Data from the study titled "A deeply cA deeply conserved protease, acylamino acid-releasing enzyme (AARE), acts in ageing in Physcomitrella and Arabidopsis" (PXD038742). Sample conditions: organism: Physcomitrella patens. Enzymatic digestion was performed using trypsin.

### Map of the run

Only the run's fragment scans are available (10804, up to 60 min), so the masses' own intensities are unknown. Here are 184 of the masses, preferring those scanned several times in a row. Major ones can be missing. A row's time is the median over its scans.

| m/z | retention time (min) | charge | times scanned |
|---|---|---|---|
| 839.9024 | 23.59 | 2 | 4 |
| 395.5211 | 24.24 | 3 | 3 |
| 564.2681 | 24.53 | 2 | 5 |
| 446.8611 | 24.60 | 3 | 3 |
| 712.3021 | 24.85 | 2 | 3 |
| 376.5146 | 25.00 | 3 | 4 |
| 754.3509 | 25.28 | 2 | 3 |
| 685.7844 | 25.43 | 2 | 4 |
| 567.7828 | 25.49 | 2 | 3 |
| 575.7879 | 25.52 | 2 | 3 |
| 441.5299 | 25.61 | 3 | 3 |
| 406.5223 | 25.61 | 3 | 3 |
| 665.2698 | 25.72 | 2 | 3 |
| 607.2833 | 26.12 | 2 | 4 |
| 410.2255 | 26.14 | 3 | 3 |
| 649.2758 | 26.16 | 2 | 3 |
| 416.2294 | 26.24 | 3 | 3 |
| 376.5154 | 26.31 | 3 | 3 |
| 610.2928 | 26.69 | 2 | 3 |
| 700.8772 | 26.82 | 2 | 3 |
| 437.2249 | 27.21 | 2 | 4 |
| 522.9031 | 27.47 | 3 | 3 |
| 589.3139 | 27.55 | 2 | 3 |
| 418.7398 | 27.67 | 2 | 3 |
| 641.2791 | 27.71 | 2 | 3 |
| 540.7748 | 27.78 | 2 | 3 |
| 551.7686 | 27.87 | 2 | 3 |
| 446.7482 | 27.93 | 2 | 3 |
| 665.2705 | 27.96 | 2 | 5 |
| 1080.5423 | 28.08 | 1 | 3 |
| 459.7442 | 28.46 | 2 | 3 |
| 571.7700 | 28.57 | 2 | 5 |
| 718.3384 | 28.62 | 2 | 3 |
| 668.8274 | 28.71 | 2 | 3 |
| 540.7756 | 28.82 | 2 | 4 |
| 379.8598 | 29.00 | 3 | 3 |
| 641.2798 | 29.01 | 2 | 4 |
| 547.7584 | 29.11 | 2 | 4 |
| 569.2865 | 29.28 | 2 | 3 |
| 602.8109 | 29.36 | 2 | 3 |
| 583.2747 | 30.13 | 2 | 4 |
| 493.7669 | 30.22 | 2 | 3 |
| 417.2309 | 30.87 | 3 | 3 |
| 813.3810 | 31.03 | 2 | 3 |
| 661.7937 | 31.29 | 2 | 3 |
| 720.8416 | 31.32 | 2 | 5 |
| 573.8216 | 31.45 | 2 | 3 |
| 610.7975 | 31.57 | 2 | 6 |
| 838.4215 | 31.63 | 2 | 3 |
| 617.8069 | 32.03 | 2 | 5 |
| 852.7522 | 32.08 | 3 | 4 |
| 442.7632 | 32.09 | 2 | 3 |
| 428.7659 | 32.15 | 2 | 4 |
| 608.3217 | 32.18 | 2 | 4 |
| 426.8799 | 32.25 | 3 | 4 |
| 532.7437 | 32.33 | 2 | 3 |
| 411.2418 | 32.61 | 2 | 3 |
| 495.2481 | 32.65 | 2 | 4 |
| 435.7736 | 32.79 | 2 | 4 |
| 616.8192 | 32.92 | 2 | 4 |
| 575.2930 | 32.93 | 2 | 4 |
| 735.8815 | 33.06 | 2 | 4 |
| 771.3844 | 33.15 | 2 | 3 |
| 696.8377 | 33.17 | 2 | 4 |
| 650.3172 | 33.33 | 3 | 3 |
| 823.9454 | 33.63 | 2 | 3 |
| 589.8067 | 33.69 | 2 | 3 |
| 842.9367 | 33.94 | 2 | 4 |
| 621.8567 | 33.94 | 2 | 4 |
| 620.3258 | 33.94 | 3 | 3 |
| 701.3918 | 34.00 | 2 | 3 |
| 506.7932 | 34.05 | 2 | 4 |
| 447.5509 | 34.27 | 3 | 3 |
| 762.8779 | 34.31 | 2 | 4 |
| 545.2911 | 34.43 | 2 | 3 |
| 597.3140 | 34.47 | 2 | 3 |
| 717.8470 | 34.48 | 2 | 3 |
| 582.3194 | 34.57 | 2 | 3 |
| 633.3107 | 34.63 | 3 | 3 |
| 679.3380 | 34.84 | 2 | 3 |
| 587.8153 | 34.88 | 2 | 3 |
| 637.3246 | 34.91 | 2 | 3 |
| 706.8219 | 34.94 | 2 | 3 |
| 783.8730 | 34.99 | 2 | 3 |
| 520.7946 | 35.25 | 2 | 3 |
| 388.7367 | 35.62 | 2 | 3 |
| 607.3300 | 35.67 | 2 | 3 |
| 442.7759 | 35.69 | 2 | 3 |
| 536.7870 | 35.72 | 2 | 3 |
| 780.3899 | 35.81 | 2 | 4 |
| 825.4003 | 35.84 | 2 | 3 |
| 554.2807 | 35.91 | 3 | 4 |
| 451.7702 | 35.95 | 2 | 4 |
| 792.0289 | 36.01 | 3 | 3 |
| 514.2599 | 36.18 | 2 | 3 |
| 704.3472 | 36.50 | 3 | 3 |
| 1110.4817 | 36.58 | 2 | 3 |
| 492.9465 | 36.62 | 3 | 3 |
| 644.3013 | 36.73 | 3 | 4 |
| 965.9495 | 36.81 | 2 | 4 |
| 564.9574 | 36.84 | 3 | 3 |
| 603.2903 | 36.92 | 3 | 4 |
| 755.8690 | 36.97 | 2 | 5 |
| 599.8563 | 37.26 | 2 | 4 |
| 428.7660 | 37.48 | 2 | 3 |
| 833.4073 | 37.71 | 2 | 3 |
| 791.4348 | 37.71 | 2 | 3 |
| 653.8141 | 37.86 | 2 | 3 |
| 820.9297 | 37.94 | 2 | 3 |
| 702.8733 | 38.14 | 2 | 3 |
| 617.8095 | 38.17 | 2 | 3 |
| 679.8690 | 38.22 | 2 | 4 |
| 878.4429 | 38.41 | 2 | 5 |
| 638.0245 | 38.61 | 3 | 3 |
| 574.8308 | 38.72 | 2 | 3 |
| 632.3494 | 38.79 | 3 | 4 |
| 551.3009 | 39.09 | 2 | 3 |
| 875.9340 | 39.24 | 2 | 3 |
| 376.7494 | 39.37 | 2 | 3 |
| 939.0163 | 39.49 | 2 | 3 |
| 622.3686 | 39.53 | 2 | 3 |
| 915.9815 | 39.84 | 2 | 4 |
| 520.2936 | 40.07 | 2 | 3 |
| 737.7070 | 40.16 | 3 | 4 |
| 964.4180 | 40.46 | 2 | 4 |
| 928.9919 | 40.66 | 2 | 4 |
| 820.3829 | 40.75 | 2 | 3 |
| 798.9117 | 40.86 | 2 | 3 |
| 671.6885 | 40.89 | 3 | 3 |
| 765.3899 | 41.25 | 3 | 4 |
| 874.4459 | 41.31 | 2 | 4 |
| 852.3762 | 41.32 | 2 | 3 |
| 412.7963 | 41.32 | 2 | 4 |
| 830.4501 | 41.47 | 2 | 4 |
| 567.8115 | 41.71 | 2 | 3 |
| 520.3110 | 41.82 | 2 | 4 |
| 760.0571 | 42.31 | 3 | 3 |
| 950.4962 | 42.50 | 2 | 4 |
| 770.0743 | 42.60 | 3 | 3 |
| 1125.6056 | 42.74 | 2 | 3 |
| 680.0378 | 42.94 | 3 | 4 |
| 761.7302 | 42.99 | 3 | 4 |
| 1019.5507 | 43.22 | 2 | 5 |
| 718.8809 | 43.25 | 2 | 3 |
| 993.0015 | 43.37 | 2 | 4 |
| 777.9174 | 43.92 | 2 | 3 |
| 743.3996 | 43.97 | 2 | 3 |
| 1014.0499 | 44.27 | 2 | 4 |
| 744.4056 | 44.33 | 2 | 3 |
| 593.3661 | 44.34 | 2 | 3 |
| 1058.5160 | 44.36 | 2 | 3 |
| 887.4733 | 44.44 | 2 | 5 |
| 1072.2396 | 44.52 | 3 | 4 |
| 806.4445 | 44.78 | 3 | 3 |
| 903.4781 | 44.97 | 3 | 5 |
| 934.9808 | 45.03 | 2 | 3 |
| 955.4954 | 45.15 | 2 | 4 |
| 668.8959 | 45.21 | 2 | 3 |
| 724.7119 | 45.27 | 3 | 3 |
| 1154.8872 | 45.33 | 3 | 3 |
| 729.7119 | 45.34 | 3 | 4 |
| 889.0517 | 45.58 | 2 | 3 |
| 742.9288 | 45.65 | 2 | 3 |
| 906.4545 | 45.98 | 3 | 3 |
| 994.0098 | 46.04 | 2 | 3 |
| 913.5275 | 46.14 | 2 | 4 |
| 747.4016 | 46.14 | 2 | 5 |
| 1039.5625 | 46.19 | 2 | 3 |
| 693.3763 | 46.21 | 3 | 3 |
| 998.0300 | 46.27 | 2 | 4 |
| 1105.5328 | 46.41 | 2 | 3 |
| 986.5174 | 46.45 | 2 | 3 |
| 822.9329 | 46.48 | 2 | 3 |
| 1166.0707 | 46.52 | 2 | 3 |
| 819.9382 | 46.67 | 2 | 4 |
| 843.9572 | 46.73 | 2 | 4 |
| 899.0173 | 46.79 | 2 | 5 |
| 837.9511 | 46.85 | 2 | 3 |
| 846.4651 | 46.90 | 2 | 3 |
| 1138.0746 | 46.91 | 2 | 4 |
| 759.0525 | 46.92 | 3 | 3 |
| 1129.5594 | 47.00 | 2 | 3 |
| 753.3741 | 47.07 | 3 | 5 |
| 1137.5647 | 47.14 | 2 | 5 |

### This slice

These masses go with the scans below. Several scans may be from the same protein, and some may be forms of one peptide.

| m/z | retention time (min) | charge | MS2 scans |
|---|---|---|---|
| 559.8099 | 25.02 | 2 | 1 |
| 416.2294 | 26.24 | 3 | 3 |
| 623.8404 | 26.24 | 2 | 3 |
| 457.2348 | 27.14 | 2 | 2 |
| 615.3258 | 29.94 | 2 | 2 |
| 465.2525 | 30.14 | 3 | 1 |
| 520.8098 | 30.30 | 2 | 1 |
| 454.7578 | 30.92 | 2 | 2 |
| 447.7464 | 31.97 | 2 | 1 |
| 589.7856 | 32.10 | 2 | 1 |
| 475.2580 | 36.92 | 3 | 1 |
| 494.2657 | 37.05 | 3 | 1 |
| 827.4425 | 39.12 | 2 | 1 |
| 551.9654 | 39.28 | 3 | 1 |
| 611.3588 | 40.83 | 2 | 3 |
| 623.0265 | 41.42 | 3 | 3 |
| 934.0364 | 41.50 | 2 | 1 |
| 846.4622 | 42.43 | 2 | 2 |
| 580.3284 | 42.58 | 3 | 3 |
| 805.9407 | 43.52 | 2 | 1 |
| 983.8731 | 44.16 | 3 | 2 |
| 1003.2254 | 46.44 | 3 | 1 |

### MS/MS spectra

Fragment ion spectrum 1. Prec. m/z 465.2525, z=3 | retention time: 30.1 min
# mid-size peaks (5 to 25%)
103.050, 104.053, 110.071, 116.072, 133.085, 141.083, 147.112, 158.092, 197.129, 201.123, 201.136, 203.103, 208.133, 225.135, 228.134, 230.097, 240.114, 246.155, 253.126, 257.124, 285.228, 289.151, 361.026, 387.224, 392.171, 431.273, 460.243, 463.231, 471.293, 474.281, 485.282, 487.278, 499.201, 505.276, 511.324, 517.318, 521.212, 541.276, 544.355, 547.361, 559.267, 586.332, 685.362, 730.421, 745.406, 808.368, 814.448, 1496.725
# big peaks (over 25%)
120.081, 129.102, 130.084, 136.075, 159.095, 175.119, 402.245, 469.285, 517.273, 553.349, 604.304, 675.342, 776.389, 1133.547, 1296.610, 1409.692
Peak assignments:
- 175.119: y1 +R
- 402.245: y3 +NL
- 517.273: y4 +D
- 604.304: y5 +S
- 675.342: y6 +A
- 776.389: y7 +T
- 517.318: b4
- 158.092: y1-NH3
- 387.224: internal ITTA
- 471.293: internal KQIT
- 120.081: immonium F
Best match: FKQITTASDNLR (0.98)
Protein: Uncharacterized protein (LOC112291799, A0A2K1JIX3, Physcomitrium patens)

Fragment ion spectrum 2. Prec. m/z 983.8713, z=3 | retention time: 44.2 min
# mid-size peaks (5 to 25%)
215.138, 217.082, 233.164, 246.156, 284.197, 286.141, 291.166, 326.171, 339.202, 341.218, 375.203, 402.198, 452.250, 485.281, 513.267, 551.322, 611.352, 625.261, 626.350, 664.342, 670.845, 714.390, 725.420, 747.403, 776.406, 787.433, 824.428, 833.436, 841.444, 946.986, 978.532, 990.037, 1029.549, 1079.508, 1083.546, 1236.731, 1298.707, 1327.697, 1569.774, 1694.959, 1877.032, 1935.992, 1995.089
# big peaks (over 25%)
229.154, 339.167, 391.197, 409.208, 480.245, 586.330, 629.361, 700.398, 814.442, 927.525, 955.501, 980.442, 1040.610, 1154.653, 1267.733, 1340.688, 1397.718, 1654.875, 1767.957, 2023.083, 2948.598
Peak assignments:
- 291.166: y3 +GSK
- 629.361: y6 +PLQ
- 700.398: y7 +A
- 814.442: y8 +N
- 927.525: y9 +I
- 1040.610: y10 +I
- 1154.653: y11 +N
- 1267.733: y12 +I
- 326.171: b3 +[-17.0265]-QIT
- 1083.546: b10
- 1340.688: b12 +KE
- 670.845: b12++
- 1569.774: b14 +TQ
- 955.501: b17++ +LIN
- 2023.083: b18 +I
- 402.198: y4-NH3
- 611.352: y6-H2O
- 409.208: b4-H2O
- 480.245: b5-H2O
- 946.986: b17-NH3++
- 1995.089: a18
- 215.138: internal IT
- 339.202: internal PLQ
- 341.218: internal LIN
Best match: [-17.0265]-QITTASDNLRKETQLINIINAPLQGSK (0.90)
Protein: Uncharacterized protein (LOC112291799, A0A2K1JIX3, Physcomitrium patens)

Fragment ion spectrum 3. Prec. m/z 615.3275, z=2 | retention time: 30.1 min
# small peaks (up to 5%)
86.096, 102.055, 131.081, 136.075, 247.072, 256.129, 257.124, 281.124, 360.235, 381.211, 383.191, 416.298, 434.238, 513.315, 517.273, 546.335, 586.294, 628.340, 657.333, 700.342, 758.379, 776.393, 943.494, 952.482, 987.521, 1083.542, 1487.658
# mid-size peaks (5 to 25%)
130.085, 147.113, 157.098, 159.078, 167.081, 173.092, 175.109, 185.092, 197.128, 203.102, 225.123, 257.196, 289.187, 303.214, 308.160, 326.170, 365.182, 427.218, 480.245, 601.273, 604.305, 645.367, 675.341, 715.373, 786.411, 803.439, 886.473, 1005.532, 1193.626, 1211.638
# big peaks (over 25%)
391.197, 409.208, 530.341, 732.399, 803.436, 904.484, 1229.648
Peak assignments:
- 147.113: y1 +K
- 303.214: y2 +R
- 416.298: y3 +L
- 530.341: y4 +N
- 645.367: y5 +D
- 732.399: y6 +S
- 803.436: y7 +A
- 904.484: y8 +T
- 1005.532: y9 +T
- 225.123: b2 +[-17.0265]-QI
- 326.170: b3 +T
- 427.218: b4 +T
- 1083.542: b10
- 130.085: y1-NH3
- 513.315: y4-NH3
- 628.340: y5-NH3
- 715.373: y6-NH3
- 786.411: y7-NH3
- 886.473: y8-H2O
- 987.521: y9-H2O
- 308.160: b3-H2O
- 409.208: b4-H2O
- 480.245: b5-H2O
- 197.128: a2
- 1229.648: precursor
- 131.081: internal AS-CO
- 159.078: internal AS
- 173.092: internal TA
- 175.109: internal TT-CO
- 185.092: internal TT-H2O
- 203.102: internal TT
- 86.096: immonium L/I
Best match: [-17.0265]-QITTASDNLRK (0.99)
Protein: Uncharacterized protein (LOC112291799, A0A2K1JIX3, Physcomitrium patens)

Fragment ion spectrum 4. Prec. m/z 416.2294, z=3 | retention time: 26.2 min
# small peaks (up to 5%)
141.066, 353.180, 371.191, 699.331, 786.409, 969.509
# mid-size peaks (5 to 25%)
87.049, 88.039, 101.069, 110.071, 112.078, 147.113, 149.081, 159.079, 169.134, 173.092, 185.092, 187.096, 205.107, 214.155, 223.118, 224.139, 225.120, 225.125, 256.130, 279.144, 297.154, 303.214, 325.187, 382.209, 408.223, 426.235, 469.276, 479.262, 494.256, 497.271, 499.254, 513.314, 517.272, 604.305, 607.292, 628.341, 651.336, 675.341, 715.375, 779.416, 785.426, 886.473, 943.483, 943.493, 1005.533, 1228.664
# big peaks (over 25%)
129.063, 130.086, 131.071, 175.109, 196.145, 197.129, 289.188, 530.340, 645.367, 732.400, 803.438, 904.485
Against scan 3, the neutral mass is about 17.03 Da heavier. The peaks in common include scan 3's y1, y2, y4, y5, y6, y7, y8 and y9.
Peak assignments:
- 147.113: y1 +K
- 303.214: y2 +R
- 530.340: y4 +NL
- 645.367: y5 +D
- 732.400: y6 +S
- 803.438: y7 +A
- 904.485: y8 +T
- 1005.533: y9 +T
- 130.086: y1-NH3
- 513.314: y4-NH3
- 628.341: y5-NH3
- 715.375: y6-NH3
- 785.426: y7-H2O
- 786.409: y7-NH3
- 886.473: y8-H2O
- 224.139: b2-H2O
- 225.125: b2-NH3
- 325.187: b3-H2O
- 426.235: b4-H2O
- 497.271: b5-H2O
- 699.331: b7-H2O
- 101.069: a1
- 214.155: a2
- 173.092: internal TA
- 88.039: immonium D
Best match: QITTASDNLRK (0.99)
Protein: Uncharacterized protein (LOC112291799, A0A2K1JIX3, Physcomitrium patens)

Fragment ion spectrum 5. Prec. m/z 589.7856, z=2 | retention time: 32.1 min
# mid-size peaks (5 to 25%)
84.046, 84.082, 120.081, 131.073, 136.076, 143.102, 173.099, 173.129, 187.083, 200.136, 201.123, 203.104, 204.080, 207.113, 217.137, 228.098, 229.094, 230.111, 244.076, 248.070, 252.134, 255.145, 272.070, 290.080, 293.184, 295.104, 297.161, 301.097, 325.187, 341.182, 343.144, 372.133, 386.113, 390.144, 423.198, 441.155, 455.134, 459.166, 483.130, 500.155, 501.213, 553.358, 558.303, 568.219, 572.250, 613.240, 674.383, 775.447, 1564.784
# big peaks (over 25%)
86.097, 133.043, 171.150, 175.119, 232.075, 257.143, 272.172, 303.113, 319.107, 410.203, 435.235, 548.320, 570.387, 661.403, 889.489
Peak assignments:
- 175.119: y1 +R
- 272.172: y2 +P
- 435.235: y3 +Y
- 548.320: y4 +L
- 661.403: y5 +I
- 775.447: y6 +N
- 889.489: y7 +N
- 290.080: b2 +EC[+57.0215]
- 255.145: y2-NH3
- 272.070: b2-H2O
- 386.113: b3-H2O
- 500.155: b4-H2O
- 613.240: b5-H2O
- 84.046: immonium E-H2O
- 86.097: immonium L/I
- 133.043: immonium C(cam)
- 136.076: immonium Y
Best match: EC[+57.0215]NNILYPR (0.99)
Protein: DNA-directed RNA polymerase subunit (LOC112295028, A9TUT9, Physcomitrium patens)

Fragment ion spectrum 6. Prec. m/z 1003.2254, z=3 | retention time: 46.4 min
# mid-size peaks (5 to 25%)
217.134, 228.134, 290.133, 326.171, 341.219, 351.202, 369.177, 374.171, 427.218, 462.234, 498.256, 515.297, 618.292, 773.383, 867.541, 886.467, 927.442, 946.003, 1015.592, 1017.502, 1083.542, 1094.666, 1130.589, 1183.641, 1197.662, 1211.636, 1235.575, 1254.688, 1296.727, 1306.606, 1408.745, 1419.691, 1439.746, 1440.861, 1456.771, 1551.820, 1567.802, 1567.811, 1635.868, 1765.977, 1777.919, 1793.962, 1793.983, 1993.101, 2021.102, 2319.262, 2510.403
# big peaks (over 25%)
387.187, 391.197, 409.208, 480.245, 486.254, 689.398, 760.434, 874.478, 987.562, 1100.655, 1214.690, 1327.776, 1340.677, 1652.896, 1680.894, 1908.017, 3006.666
Compared with scan 3, this peptide measures about 1778.01 Da heavier. The peaks in common include that scan's b3, b4 and b10. Shifted by that mass: scan 3's y6 to 2510.403 (y22 here).
Peak assignments:
- 351.202: y3 +GFK
- 689.398: y6 +PLQ
- 760.434: y7 +A
- 874.478: y8 +N
- 987.562: y9 +I
- 1100.655: y10 +I
- 1214.690: y11 +N
- 1327.776: y12 +I
- 1440.861: y13 +L
- 2510.403: y22
- 326.171: b3 +[-17.0265]-QIT
- 427.218: b4 +T
- 498.256: b5 +A
- 927.442: b9
- 1083.542: b10 +R
- 1211.636: b11 +K
- 1340.677: b12 +E
- 1439.746: b13 +V
- 1567.811: b14 +Q
- 1680.894: b15 +L
- 1793.983: b16 +I
- 1908.017: b17 +N
- 2021.102: b18 +I
- 2319.262: b21 +INA
- 462.234: y4-NH3
- 1197.662: y11-NH3
- 409.208: b4-H2O
- 480.245: b5-H2O
- 946.003: b17-NH3++
- 1183.641: a11
- 1652.896: a15
- 1765.977: a16
- 1993.101: a18
- 228.134: internal NL
- 341.219: internal VQL
Best match: [-17.0265]-QITTASDNLRKEVQLINIINAPLQGFK (0.99)
Protein: Uncharacterized protein (LOC112291799, A0A2K1JIX3, Physcomitrium patens)

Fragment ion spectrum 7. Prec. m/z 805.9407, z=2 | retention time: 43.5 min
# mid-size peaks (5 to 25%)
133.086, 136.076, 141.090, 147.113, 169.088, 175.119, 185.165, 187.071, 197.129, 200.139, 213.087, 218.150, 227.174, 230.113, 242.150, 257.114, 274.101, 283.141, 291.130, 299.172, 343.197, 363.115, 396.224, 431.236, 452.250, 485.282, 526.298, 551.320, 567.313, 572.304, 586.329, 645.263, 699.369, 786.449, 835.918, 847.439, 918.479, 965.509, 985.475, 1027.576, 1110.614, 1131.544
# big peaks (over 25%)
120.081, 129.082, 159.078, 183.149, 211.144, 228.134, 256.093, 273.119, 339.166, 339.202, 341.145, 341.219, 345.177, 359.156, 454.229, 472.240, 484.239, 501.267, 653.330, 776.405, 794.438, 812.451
Peak assignments:
- 291.130: y3 +QGS
- 501.267: y5 +PL
- 572.304: y6 +A
- 359.156: b3 +ETQ
- 472.240: b4 +L
- 699.369: b6 +IN
- 812.451: b7 +I
- 1110.614: b10 +INA
- 273.119: y3-H2O
- 274.101: y3-NH3
- 484.239: y5-NH3
- 213.087: b2-H2O
- 341.145: b3-H2O
- 454.229: b4-H2O
- 567.313: b5-H2O
- 794.438: b7-H2O
- 283.141: internal NAP
- 299.172: internal INA
- 339.202: internal PLQ
- 341.219: internal LIN
- 343.197: internal TQL
- 396.224: internal INAP
Best match: ETQLINIINAPLQGS (0.99)
Protein: Uncharacterized protein (LOC112291799, A0A2K1JIX3, Physcomitrium patens)

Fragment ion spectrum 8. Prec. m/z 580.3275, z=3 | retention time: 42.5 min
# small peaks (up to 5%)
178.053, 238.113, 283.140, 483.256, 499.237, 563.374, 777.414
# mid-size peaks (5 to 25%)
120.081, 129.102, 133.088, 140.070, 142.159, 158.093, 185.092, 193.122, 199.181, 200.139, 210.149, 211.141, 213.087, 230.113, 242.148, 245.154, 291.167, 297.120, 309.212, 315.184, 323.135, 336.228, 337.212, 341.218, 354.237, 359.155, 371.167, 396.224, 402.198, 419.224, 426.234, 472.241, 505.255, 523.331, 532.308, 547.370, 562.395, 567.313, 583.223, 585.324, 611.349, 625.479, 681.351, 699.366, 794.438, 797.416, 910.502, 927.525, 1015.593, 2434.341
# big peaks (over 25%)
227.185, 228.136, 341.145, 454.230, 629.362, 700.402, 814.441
Relative to scan 7, this peptide measures about 128.09 Da heavier. Recurring here: that scan's b3, b4 and b6. Moved by the same mass: scan 7's y3 to 419.224 (y4 here), y5 to 629.362 (y6 here), y6 to 700.402 (y7 here).
Peak assignments:
- 291.167: y3 +GSK
- 419.224: y4 +Q
- 532.308: y5 +L
- 629.362: y6 +P
- 315.184: y6++
- 700.402: y7 +A
- 814.441: y8 +N
- 927.525: y9 +I
- 359.155: b3 +ETQ
- 472.241: b4 +L
- 585.324: b5 +I
- 699.366: b6 +N
- 129.102: y1-H2O
- 402.198: y4-NH3
- 611.349: y6-H2O
- 797.416: y8-NH3
- 910.502: y9-NH3
- 213.087: b2-H2O
- 341.145: b3-H2O
- 454.230: b4-H2O
- 567.313: b5-H2O
- 681.351: b6-H2O
- 794.438: b7-H2O
- 200.139: internal IN-CO
- 228.136: internal IN
- 230.113: internal TQ
- 242.148: internal QL
- 283.140: internal NAP
- 341.218: internal LIN
- 396.224: internal INAP
- 483.256: internal PLQGS
Best match: ETQLINIINAPLQGSK (0.99)
Protein: Uncharacterized protein (LOC112291799, A0A2K1JIX3, Physcomitrium patens)

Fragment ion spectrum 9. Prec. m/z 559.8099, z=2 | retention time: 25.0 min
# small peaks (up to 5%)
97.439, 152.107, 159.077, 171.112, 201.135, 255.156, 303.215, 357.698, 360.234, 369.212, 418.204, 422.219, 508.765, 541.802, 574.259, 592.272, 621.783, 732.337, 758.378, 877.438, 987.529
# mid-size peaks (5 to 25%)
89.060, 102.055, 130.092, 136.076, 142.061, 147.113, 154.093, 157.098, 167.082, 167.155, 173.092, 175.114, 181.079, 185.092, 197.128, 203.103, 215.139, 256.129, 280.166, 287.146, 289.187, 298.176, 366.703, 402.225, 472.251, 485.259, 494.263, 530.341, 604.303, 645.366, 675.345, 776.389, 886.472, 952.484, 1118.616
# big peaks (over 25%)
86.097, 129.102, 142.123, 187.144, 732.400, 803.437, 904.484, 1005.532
Against scan 4, this peptide measures about 128.06 Da lighter. The peaks in common include scan 4's y1, y2, y4, y5, y6, y7, y8 and y9.
Peak assignments:
- 147.113: y1 +K
- 303.215: y2 +R
- 530.341: y4 +NL
- 645.366: y5 +D
- 732.400: y6 +S
- 366.703: y6++
- 803.437: y7 +A
- 402.225: y7++
- 904.484: y8 +T
- 1005.532: y9 +T
- 215.139: b2 +IT
- 129.102: y1-H2O
- 357.698: y6-H2O++
- 886.472: y8-H2O
- 987.529: y9-H2O
- 494.263: y9-H2O++
- 197.128: b2-H2O
- 298.176: b3-H2O
- 369.212: b4-H2O
- 187.144: a2
- 1118.616: precursor
- 159.077: internal AS
- 173.092: internal TA
- 185.092: internal TT-H2O
- 203.103: internal TT
- 86.097: immonium L/I
Best match: ITTASDNLRK (0.99)
Protein: Uncharacterized protein (LOC112291799, A0A2K1JIX3, Physcomitrium patens)

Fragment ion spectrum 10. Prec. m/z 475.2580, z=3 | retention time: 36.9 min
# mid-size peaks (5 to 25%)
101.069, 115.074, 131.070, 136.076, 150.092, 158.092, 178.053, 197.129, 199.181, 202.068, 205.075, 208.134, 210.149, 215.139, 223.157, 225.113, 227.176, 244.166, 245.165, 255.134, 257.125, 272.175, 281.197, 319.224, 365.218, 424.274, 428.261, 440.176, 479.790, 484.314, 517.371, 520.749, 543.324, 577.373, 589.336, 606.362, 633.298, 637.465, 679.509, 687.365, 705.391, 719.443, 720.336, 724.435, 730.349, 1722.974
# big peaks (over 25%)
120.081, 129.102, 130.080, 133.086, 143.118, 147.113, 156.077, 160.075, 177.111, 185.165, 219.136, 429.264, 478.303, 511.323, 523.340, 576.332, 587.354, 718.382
Peak assignments:
- 147.113: y1 +K
- 365.218: y3 +AF
- 478.303: y4 +L
- 606.362: y5 +Q
- 719.443: y6 +I
- 424.274: y7++ +K
- 129.102: y1-H2O
- 589.336: y5-NH3
- 479.790: y8-H2O++
- 120.081: immonium F
Best match: M[+15.9949]SNVEKIQLAFK (0.95)
Protein: Uncharacterized protein (LOC112291799, A0A2K1JIX3, Physcomitrium patens)

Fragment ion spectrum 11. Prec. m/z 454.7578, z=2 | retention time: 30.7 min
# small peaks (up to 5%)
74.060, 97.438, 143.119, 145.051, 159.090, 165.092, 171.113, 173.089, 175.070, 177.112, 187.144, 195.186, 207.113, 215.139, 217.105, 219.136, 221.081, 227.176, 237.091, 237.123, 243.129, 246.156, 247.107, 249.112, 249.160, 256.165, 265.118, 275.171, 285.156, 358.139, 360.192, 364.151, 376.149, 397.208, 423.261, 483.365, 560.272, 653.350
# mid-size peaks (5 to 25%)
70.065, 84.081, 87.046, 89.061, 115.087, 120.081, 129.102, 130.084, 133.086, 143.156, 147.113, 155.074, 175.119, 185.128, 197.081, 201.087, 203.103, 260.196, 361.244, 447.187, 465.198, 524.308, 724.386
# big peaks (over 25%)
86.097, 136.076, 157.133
Peak assignments:
- 147.113: y1 +K
- 260.196: y2 +I
- 361.244: y3 +T
- 524.308: y4 +Y
- 653.350: y5 +E
- 724.386: y6 +A
- 185.128: b2 +AI
- 256.165: b3 +A
- 129.102: y1-H2O
- 130.084: y1-NH3
- 157.133: a2
- 187.144: internal TI-CO
- 201.087: internal AE
- 215.139: internal TI
- 237.123: internal YT-CO
- 247.107: internal YT-H2O
- 265.118: internal YT
- 364.151: internal AEY
- 465.198: internal AEYT
- 74.060: immonium T
- 84.081: immonium K-NH3
- 86.097: immonium L/I
- 136.076: immonium Y
Best match: AIAEYTIK (0.99)
Protein: Uncharacterized protein (LOC112291799, A0A2K1JIX3, Physcomitrium patens)

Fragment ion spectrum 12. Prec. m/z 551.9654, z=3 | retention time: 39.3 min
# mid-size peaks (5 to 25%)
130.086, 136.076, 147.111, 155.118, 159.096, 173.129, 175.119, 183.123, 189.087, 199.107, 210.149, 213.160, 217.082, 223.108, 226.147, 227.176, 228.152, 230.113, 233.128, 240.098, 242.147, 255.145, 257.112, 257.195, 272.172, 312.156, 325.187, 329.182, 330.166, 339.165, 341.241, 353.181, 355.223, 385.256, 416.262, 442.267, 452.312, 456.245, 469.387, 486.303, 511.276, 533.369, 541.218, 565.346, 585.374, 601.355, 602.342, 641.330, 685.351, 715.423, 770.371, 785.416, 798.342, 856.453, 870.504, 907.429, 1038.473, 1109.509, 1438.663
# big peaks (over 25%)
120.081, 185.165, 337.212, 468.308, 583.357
Peak assignments:
- 175.119: y1 +R
- 272.172: y2 +P
- 385.256: y3 +L
- 486.303: y4 +T
- 583.357: y5 +P
- 785.416: y7 +SD
- 856.453: y8 +A
- 230.113: b2 +TQ
- 329.182: b3 +V
- 442.267: b4 +L
- 685.351: b6 +QD
- 255.145: y2-NH3
- 565.346: y5-H2O
- 312.156: b3-NH3
- 456.245: internal VLQD
Best match: TQVLQDIASDPTLPR (0.99)
Protein: DNA-directed RNA polymerase subunit (LOC112295028, A9TUT9, Physcomitrium patens)

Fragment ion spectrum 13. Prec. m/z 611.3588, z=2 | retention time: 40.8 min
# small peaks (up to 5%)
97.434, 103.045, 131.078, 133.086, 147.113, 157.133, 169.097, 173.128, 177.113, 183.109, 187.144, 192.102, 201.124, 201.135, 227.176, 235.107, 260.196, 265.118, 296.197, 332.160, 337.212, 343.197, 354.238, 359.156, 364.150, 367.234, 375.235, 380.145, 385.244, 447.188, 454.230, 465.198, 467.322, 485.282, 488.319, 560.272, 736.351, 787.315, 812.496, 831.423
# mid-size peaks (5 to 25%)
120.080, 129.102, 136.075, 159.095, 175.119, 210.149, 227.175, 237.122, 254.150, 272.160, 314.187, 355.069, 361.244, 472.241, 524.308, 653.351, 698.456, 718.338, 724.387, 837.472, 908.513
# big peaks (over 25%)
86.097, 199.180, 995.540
Relative to scan 11, the neutral mass is about 313.20 Da heavier. Recurring here: scan 11's y1, y2, y3, y4, y5 and y6.
Peak assignments:
- 147.113: y1 +K
- 260.196: y2 +I
- 361.244: y3 +T
- 524.308: y4 +Y
- 653.351: y5 +E
- 724.387: y6 +A
- 837.472: y7 +I
- 908.513: y8 +A
- 995.540: y9 +S
- 227.175: b2 +II
- 385.244: b4 +SA
- 129.102: y1-H2O
- 296.197: b3-H2O
- 367.234: b4-H2O
- 199.180: a2
- 173.128: internal IS-CO
- 201.124: internal IS
- 237.122: internal YT-CO
- 254.150: internal ISA-H2O
- 265.118: internal YT
- 272.160: internal ISA
- 343.197: internal SAIA
- 364.150: internal AEY
- 465.198: internal AEYT
- 86.097: immonium L/I
- 136.075: immonium Y
Best match: IISAIAEYTIK (0.99)
Protein: Uncharacterized protein (LOC112291799, A0A2K1JIX3, Physcomitrium patens)

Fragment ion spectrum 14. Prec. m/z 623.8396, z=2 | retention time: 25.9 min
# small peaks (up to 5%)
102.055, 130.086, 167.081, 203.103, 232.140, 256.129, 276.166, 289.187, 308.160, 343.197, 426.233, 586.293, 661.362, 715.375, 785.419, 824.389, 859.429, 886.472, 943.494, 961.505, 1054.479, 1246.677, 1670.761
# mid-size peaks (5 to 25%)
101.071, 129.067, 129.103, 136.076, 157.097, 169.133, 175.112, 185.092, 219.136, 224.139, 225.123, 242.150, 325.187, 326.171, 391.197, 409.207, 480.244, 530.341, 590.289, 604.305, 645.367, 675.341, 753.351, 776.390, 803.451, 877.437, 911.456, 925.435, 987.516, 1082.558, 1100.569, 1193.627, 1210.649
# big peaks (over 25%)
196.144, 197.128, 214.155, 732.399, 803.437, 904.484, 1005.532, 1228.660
Same neutral mass as scan 4, in a different charge state and at about the same time. Shared peaks include scan 4's y4, y5, y6, y7, y8 and y9.
Peak assignments:
- 530.341: y4
- 645.367: y5 +D
- 732.399: y6 +S
- 803.437: y7 +A
- 904.484: y8 +T
- 1005.532: y9 +T
- 242.150: b2 +QI
- 343.197: b3 +T
- 1100.569: b10
- 129.103: y1-H2O
- 130.086: y1-NH3
- 715.375: y6-NH3
- 785.419: y7-H2O
- 886.472: y8-H2O
- 987.516: y9-H2O
- 224.139: b2-H2O
- 225.123: b2-NH3
- 325.187: b3-H2O
- 326.171: b3-NH3
- 426.233: b4-H2O
- 1082.558: b10-H2O
- 101.071: a1
- 214.155: a2
- 1246.677: precursor
- 185.092: internal TT-H2O
- 203.103: internal TT
Best match: QITTASDNLRK (0.99)
Protein: Uncharacterized protein (LOC112291799, A0A2K1JIX3, Physcomitrium patens)
Likely co-fragmented peptide: TPSSEGGAKETAYANETR/3 at m/z 623.62, with y2 276.166, y5 590.289, y6 753.351, y7 824.389, y8 925.435, y9 1054.479, y16 1670.761

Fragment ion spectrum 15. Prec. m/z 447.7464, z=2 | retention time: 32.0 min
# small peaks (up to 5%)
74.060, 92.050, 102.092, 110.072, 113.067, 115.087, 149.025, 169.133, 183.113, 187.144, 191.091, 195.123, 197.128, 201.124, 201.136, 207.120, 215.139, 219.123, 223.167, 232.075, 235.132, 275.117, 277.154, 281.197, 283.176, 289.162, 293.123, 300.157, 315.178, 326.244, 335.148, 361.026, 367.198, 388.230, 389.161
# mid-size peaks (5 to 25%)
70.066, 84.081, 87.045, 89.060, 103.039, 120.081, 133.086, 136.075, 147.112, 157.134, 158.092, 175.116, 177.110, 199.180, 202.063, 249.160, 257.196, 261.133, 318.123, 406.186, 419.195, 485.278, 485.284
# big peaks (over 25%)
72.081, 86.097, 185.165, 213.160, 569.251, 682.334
Peak assignments:
- 175.116: y1 +R
- 335.148: y2 +C[+57.0215]
- 406.186: y3 +A
- 569.251: y4 +Y
- 682.334: y5 +L
- 213.160: b2 +VL
- 326.244: b3 +L
- 158.092: y1-NH3
- 318.123: y2-NH3
- 389.161: y3-NH3
- 185.165: a2
- 232.075: internal AC[+57.0215]
- 249.160: internal LY-CO
- 277.154: internal LY
- 72.081: immonium V
- 86.097: immonium L/I
- 136.075: immonium Y
Best match: VLLYAC[+57.0215]R (0.99)
Protein: DNA-directed RNA polymerase subunit (LOC112295028, A9TUT9, Physcomitrium patens)

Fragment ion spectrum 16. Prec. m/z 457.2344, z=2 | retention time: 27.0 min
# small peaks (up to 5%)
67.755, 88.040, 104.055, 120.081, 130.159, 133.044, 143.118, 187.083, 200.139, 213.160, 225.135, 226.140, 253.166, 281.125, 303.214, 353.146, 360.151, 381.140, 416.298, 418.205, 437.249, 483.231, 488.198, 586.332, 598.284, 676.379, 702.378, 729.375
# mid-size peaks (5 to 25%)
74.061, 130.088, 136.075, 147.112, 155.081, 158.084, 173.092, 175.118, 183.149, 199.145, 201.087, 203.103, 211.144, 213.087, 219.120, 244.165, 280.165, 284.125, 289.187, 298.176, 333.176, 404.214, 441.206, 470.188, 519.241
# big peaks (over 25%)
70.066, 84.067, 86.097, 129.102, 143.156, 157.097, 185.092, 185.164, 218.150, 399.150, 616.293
Peak assignments:
- 147.112: y1 +K
- 218.150: y2 +A
- 333.176: y3 +D
- 404.214: y4 +A
- 519.241: y5 +D
- 616.293: y6 +P
- 729.375: y7 +L
- 185.092: b2 +SP
- 298.176: b3 +L
- 129.102: y1-H2O
- 130.088: y1-NH3
- 200.139: y2-H2O
- 598.284: y6-H2O
- 280.165: b3-H2O
- 157.097: a2
- 183.149: internal PL-CO
- 211.144: internal PL
- 213.087: internal PD
- 284.125: internal PDA
- 399.150: internal PDAD
- 470.188: internal PDADA
- 70.066: immonium P
- 86.097: immonium L/I
- 88.040: immonium D
Best match: SPLPDADAK (0.99)
Protein: Uncharacterized protein (LOC112291799, A0A2K1JIX3, Physcomitrium patens)

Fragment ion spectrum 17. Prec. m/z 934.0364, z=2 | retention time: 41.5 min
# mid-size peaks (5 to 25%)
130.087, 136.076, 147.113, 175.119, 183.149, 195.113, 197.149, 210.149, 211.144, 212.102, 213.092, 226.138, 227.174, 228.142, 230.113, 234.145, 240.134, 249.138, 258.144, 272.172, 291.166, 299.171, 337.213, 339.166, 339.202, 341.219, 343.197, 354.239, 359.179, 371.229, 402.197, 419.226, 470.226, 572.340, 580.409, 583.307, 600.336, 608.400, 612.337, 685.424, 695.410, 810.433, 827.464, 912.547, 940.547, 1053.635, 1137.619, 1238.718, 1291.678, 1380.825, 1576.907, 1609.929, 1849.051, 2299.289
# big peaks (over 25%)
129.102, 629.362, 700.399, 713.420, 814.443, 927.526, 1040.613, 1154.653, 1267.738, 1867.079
Relative to scan 8, the neutral mass is about 128.10 Da heavier. Recurring here: scan 8's y3, y4, y6, y7, y8 and y9. Moved by the same mass: scan 8's b4 to 600.336 (b5 here), b5 to 713.420 (b6 here), b6 to 827.464 (b7 here).
Peak assignments:
- 147.113: y1 +K
- 234.145: y2 +S
- 291.166: y3 +G
- 419.226: y4 +Q
- 629.362: y6 +PL
- 700.399: y7 +A
- 814.443: y8 +N
- 927.526: y9 +I
- 1040.613: y10 +I
- 1154.653: y11 +N
- 1267.738: y12 +I
- 1380.825: y13 +L
- 1609.929: y15 +TQ
- 258.144: b2 +KE
- 600.336: b5 +TQL
- 713.420: b6 +I
- 827.464: b7 +N
- 940.547: b8 +I
- 1053.635: b9 +I
- 1238.718: b11 +NA
- 1576.907: b14 +PLQ
- 129.102: y1-H2O
- 130.087: y1-NH3
- 402.197: y4-NH3
- 612.337: y6-NH3
- 1137.619: y11-NH3
- 240.134: b2-H2O
- 470.226: b4-NH3
- 583.307: b5-NH3
- 695.410: b6-H2O
- 810.433: b7-NH3
- 572.340: a5
- 685.424: a6
- 912.547: a8
- 1867.079: precursor
- 183.149: internal PL-CO
- 211.144: internal PL
- 212.102: internal TQ-H2O
- 227.174: internal LI
- 230.113: internal TQ
- 299.171: internal INA
- 339.202: internal PLQ
- 341.219: internal LIN
- 343.197: internal TQL
Best match: KETQLINIINAPLQGSK (0.99)
Protein: Uncharacterized protein (LOC112291799, A0A2K1JIX3, Physcomitrium patens)

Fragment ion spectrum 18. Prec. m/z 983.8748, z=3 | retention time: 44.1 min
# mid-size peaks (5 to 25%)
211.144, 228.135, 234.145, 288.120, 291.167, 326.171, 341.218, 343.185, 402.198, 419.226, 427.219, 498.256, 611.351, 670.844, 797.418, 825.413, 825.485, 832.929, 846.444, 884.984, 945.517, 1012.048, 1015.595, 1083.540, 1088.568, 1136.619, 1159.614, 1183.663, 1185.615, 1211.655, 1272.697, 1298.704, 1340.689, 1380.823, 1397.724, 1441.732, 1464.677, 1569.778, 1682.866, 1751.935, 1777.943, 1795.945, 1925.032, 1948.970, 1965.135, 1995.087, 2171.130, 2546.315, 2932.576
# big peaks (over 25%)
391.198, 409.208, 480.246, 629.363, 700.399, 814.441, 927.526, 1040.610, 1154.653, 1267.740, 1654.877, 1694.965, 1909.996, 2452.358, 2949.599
Same precursor as scan 2 and at about the same time. Recurring here: that scan's y3, y6, y7, y8, y9, y10, y11 and y12.
Peak assignments:
- 234.145: y2 +SK
- 291.167: y3 +G
- 419.226: y4 +Q
- 629.363: y6 +PL
- 700.399: y7 +A
- 814.441: y8 +N
- 927.526: y9 +I
- 1040.610: y10 +I
- 1154.653: y11 +N
- 1267.740: y12 +I
- 1380.823: y13 +L
- 2452.358: y22
- 326.171: b3 +[-17.0265]-QIT
- 427.219: b4 +T
- 498.256: b5 +A
- 1083.540: b10
- 1340.689: b12 +KE
- 670.844: b12++
- 1441.732: b13 +T
- 1569.778: b14 +Q
- 1682.866: b15 +L
- 1795.945: b16 +I
- 1909.996: b17 +N
- 1012.048: b18++ +I
- 402.198: y4-NH3
- 611.351: y6-H2O
- 797.418: y8-NH3
- 409.208: b4-H2O
- 480.246: b5-H2O
- 832.929: b15-H2O++
- 1777.943: b16-H2O
- 1654.877: a15
- 2949.599: precursor
- 211.144: internal PL
- 228.135: internal NL
- 341.218: internal LIN
Best match: [-17.0265]-QITTASDNLRKETQLINIINAPLQGSK (0.99)
Protein: Uncharacterized protein (LOC112291799, A0A2K1JIX3, Physcomitrium patens)

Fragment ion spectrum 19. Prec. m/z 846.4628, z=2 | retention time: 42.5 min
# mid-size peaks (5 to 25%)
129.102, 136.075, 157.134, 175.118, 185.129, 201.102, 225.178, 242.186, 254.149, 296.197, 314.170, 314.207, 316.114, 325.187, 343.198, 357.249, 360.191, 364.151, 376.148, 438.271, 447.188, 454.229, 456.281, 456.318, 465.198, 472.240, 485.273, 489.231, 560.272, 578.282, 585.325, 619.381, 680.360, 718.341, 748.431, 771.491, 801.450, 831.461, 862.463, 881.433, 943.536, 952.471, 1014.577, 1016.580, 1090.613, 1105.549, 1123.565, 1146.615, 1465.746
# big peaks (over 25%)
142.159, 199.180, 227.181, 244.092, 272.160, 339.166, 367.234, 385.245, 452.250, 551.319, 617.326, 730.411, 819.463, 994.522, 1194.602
Relative to scan 13, the neutral mass is about 470.21 Da heavier. Shared peaks include scan 13's b4. Moved by the same mass: that scan's y1 to 617.326 (y6 here), y2 to 730.411 (y7 here), y3 to 831.461 (y8 here), y4 to 994.522 (y9 here), y5 to 1123.565 (y10 here).
Peak assignments:
- 376.148: y4
- 489.231: y5 +I
- 617.326: y6 +K
- 730.411: y7 +I
- 831.461: y8 +T
- 994.522: y9 +Y
- 1123.565: y10 +E
- 1194.602: y11 +A
- 1465.746: y14 +SAI
- 314.207: b3 +IIS
- 385.245: b4 +A
- 244.092: y3-H2O
- 1105.549: y10-H2O
- 296.197: b3-H2O
- 367.234: b4-H2O
- 199.180: a2
- 357.249: a4
- 254.149: internal ISA-H2O
- 272.160: internal ISA
- 314.170: internal IAE
- 343.198: internal SAIA
- 364.151: internal AEY
- 456.318: internal TIKI
- 465.198: internal AEYT
- 485.273: internal KINE
- 136.075: immonium Y
Best match: IISAIAEYTIKINEGG (0.99)
Protein: Uncharacterized protein (LOC112291799, A0A2K1JIX3, Physcomitrium patens)

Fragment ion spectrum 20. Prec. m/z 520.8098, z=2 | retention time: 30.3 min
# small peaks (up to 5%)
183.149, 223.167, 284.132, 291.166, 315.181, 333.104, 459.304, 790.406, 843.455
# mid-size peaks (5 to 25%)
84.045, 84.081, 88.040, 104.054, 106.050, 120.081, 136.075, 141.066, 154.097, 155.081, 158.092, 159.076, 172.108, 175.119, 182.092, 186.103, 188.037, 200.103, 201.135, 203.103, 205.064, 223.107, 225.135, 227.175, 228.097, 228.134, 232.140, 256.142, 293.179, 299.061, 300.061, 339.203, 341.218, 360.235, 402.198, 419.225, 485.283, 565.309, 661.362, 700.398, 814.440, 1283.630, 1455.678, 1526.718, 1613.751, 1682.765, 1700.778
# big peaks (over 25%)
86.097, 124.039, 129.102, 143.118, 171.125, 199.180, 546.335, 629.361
Against scan 8, this peptide measures about 698.36 Da lighter. Shared peaks include scan 8's y3, y4, y6, y6++, y7 and y8.
Peak assignments:
- 291.166: y3 +GSK
- 419.225: y4 +Q
- 629.361: y6 +PL
- 315.181: y6++
- 700.398: y7 +A
- 814.440: y8 +N
- 227.175: b2 +II
- 341.218: b3 +N
- 129.102: y1-H2O
- 402.198: y4-NH3
- 199.180: a2
- 339.203: internal PLQ
- 84.045: immonium Q-NH3
- 84.081: immonium K-NH3
- 86.097: immonium L/I
Best match: IINAPLQGSK (0.99)
Protein: Uncharacterized protein (LOC112291799, A0A2K1JIX3, Physcomitrium patens)

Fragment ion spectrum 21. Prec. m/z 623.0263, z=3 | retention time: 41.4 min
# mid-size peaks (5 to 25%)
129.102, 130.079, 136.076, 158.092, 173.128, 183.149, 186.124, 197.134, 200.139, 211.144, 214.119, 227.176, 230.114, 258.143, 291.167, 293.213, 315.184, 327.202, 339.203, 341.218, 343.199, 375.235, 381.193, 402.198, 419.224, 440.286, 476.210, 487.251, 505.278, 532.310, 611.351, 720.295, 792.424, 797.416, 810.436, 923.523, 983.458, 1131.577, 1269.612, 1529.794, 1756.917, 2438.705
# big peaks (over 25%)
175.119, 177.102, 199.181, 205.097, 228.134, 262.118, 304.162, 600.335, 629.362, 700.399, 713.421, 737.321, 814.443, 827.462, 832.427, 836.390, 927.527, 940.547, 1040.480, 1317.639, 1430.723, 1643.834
Same neutral mass as scan 17, at another charge and at about the same time. The peaks in common include scan 17's b7, b8, y3, y4, y6, y7, y8 and y9.
Peak assignments:
- 291.167: y3 +GSK
- 419.224: y4 +Q
- 532.310: y5 +L
- 629.362: y6 +P
- 315.184: y6++
- 700.399: y7 +A
- 814.443: y8 +N
- 927.527: y9 +I
- 258.143: b2 +KE
- 487.251: b4 +TQ
- 600.335: b5 +L
- 713.421: b6 +I
- 827.462: b7 +N
- 940.547: b8 +I
- 129.102: y1-H2O
- 402.198: y4-NH3
- 611.351: y6-H2O
- 797.416: y8-NH3
- 810.436: b7-NH3
- 923.523: b8-NH3
- 339.203: internal PLQ
- 341.218: internal LIN
- 343.199: internal TQL
Best match: KETQLINIINAPLQGSK (0.99)
Protein: Uncharacterized protein (LOC112291799, A0A2K1JIX3, Physcomitrium patens)

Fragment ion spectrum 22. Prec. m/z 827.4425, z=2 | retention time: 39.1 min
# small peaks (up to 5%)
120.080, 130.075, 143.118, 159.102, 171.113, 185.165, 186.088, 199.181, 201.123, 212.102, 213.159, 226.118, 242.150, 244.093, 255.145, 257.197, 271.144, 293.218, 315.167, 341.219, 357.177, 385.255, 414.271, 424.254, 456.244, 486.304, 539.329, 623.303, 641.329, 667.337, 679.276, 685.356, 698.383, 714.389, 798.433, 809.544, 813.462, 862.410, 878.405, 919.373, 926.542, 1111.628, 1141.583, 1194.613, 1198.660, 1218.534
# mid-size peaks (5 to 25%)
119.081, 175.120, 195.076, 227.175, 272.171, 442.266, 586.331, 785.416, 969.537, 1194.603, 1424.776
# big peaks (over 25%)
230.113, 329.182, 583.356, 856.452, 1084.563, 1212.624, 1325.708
Same neutral mass as scan 12, at another charge and at about the same time. Recurring here: that scan's b6, y1, y2, y3, y4, y5, y7 and y8.
Peak assignments:
- 175.120: y1 +R
- 272.171: y2 +P
- 385.255: y3 +L
- 486.304: y4 +T
- 583.356: y5 +P
- 698.383: y6 +D
- 785.416: y7 +S
- 856.452: y8 +A
- 969.537: y9 +I
- 1084.563: y10 +D
- 1212.624: y11 +Q
- 1325.708: y12 +L
- 1424.776: y13 +V
- 230.113: b2 +TQ
- 329.182: b3 +V
- 442.266: b4 +L
- 685.356: b6 +QD
- 798.433: b7 +I
- 255.145: y2-NH3
- 1194.613: y11-H2O
- 212.102: b2-H2O
- 424.254: b4-H2O
- 667.337: b6-H2O
- 414.271: a4
- 185.165: internal VL-CO
- 213.159: internal VL
- 242.150: internal LQ
- 244.093: internal QD
- 341.219: internal QVL
- 357.177: internal LQD
- 456.244: internal VLQD
Best match: TQVLQDIASDPTLPR (0.99)
Protein: DNA-directed RNA polymerase subunit (LOC112295028, A9TUT9, Physcomitrium patens)

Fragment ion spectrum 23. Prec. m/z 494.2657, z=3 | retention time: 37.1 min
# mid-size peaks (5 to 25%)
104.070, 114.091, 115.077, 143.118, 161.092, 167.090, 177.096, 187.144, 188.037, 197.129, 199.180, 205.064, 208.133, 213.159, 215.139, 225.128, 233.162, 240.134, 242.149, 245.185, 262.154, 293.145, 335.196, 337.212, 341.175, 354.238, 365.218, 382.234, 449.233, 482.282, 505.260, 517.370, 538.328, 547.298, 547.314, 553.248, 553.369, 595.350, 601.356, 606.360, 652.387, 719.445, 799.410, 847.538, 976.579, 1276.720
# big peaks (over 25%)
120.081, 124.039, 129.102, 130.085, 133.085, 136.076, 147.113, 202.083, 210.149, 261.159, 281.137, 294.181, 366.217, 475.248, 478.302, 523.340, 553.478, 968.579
Against scan 10, the neutral mass is about 57.02 Da heavier. Recurring here: that scan's y1, y3, y4, y5 and y6.
Peak assignments:
- 147.113: y1 +K
- 294.181: y2 +F
- 365.218: y3 +A
- 478.302: y4 +L
- 606.360: y5 +Q
- 719.445: y6 +I
- 847.538: y7 +K
- 976.579: y8 +E
- 538.328: y9++ +V
- 595.350: y10++ +N
- 1276.720: y11 +S
- 205.064: b2 +GM[+15.9949]
- 129.102: y1-H2O
- 130.085: y1-NH3
- 120.081: immonium F
Best match: GM[+15.9949]SNVEKIQLAFK (0.99)
Protein: Uncharacterized protein (LOC112291799, A0A2K1JIX3, Physcomitrium patens)

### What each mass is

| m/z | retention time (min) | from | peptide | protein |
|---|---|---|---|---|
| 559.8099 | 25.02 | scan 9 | ITTASDNLRK | Uncharacterized protein (A0A2K1JIX3) |
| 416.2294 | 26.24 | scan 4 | QITTASDNLRK | Uncharacterized protein (A0A2K1JIX3) |
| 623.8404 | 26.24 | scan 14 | QITTASDNLRK | Uncharacterized protein (A0A2K1JIX3) |
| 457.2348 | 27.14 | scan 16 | SPLPDADAK | Uncharacterized protein (A0A2K1JIX3) |
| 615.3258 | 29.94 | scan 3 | [-17.0265]-QITTASDNLRK | Uncharacterized protein (A0A2K1JIX3) |
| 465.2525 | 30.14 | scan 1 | FKQITTASDNLR | Uncharacterized protein (A0A2K1JIX3) |
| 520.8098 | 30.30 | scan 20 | IINAPLQGSK | Uncharacterized protein (A0A2K1JIX3) |
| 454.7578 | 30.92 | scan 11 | AIAEYTIK | Uncharacterized protein (A0A2K1JIX3) |
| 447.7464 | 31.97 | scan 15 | VLLYAC[+57.0215]R | DNA-directed RNA polymerase subunit (A9TUT9) |
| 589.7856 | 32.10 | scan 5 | EC[+57.0215]NNILYPR | DNA-directed RNA polymerase subunit (A9TUT9) |
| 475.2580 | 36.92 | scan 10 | M[+15.9949]SNVEKIQLAFK | Uncharacterized protein (A0A2K1JIX3) |
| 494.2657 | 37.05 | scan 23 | GM[+15.9949]SNVEKIQLAFK | Uncharacterized protein (A0A2K1JIX3) |
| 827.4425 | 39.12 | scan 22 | TQVLQDIASDPTLPR | DNA-directed RNA polymerase subunit (A9TUT9) |
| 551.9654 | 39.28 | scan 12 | TQVLQDIASDPTLPR | DNA-directed RNA polymerase subunit (A9TUT9) |
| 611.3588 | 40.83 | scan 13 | IISAIAEYTIK | Uncharacterized protein (A0A2K1JIX3) |
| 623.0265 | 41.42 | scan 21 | KETQLINIINAPLQGSK | Uncharacterized protein (A0A2K1JIX3) |
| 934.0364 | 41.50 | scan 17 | KETQLINIINAPLQGSK | Uncharacterized protein (A0A2K1JIX3) |
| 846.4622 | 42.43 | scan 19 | IISAIAEYTIKINEGG | Uncharacterized protein (A0A2K1JIX3) |
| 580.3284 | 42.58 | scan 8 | ETQLINIINAPLQGSK | Uncharacterized protein (A0A2K1JIX3) |
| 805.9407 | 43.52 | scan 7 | ETQLINIINAPLQGS | Uncharacterized protein (A0A2K1JIX3) |
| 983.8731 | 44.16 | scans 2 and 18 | [-17.0265]-QITTASDNLRKETQLINIINAPLQGSK | Uncharacterized protein (A0A2K1JIX3) |
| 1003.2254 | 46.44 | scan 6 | [-17.0265]-QITTASDNLRKEVQLINIINAPLQGFK | Uncharacterized protein (A0A2K1JIX3) |

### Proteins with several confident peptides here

- Scans 1, 2, 3, 4, 6, 7, 8, 9, 10, 11, 13, 14, 16, 17, 18, 19, 20, 21 and 23: 15 peptides of Uncharacterized protein (LOC112291799, A0A2K1JIX3, Physcomitrium patens). These scans cover residues 24-63, 71-86, 92-100 and 208-234 of its 543 residues.
- Scans 5, 12, 15 and 22: 3 peptides of DNA-directed RNA polymerase subunit (LOC112295028, A9TUT9, Physcomitrium patens). These scans cover residues 9-17, 24-30 and 56-70 of its 114 residues.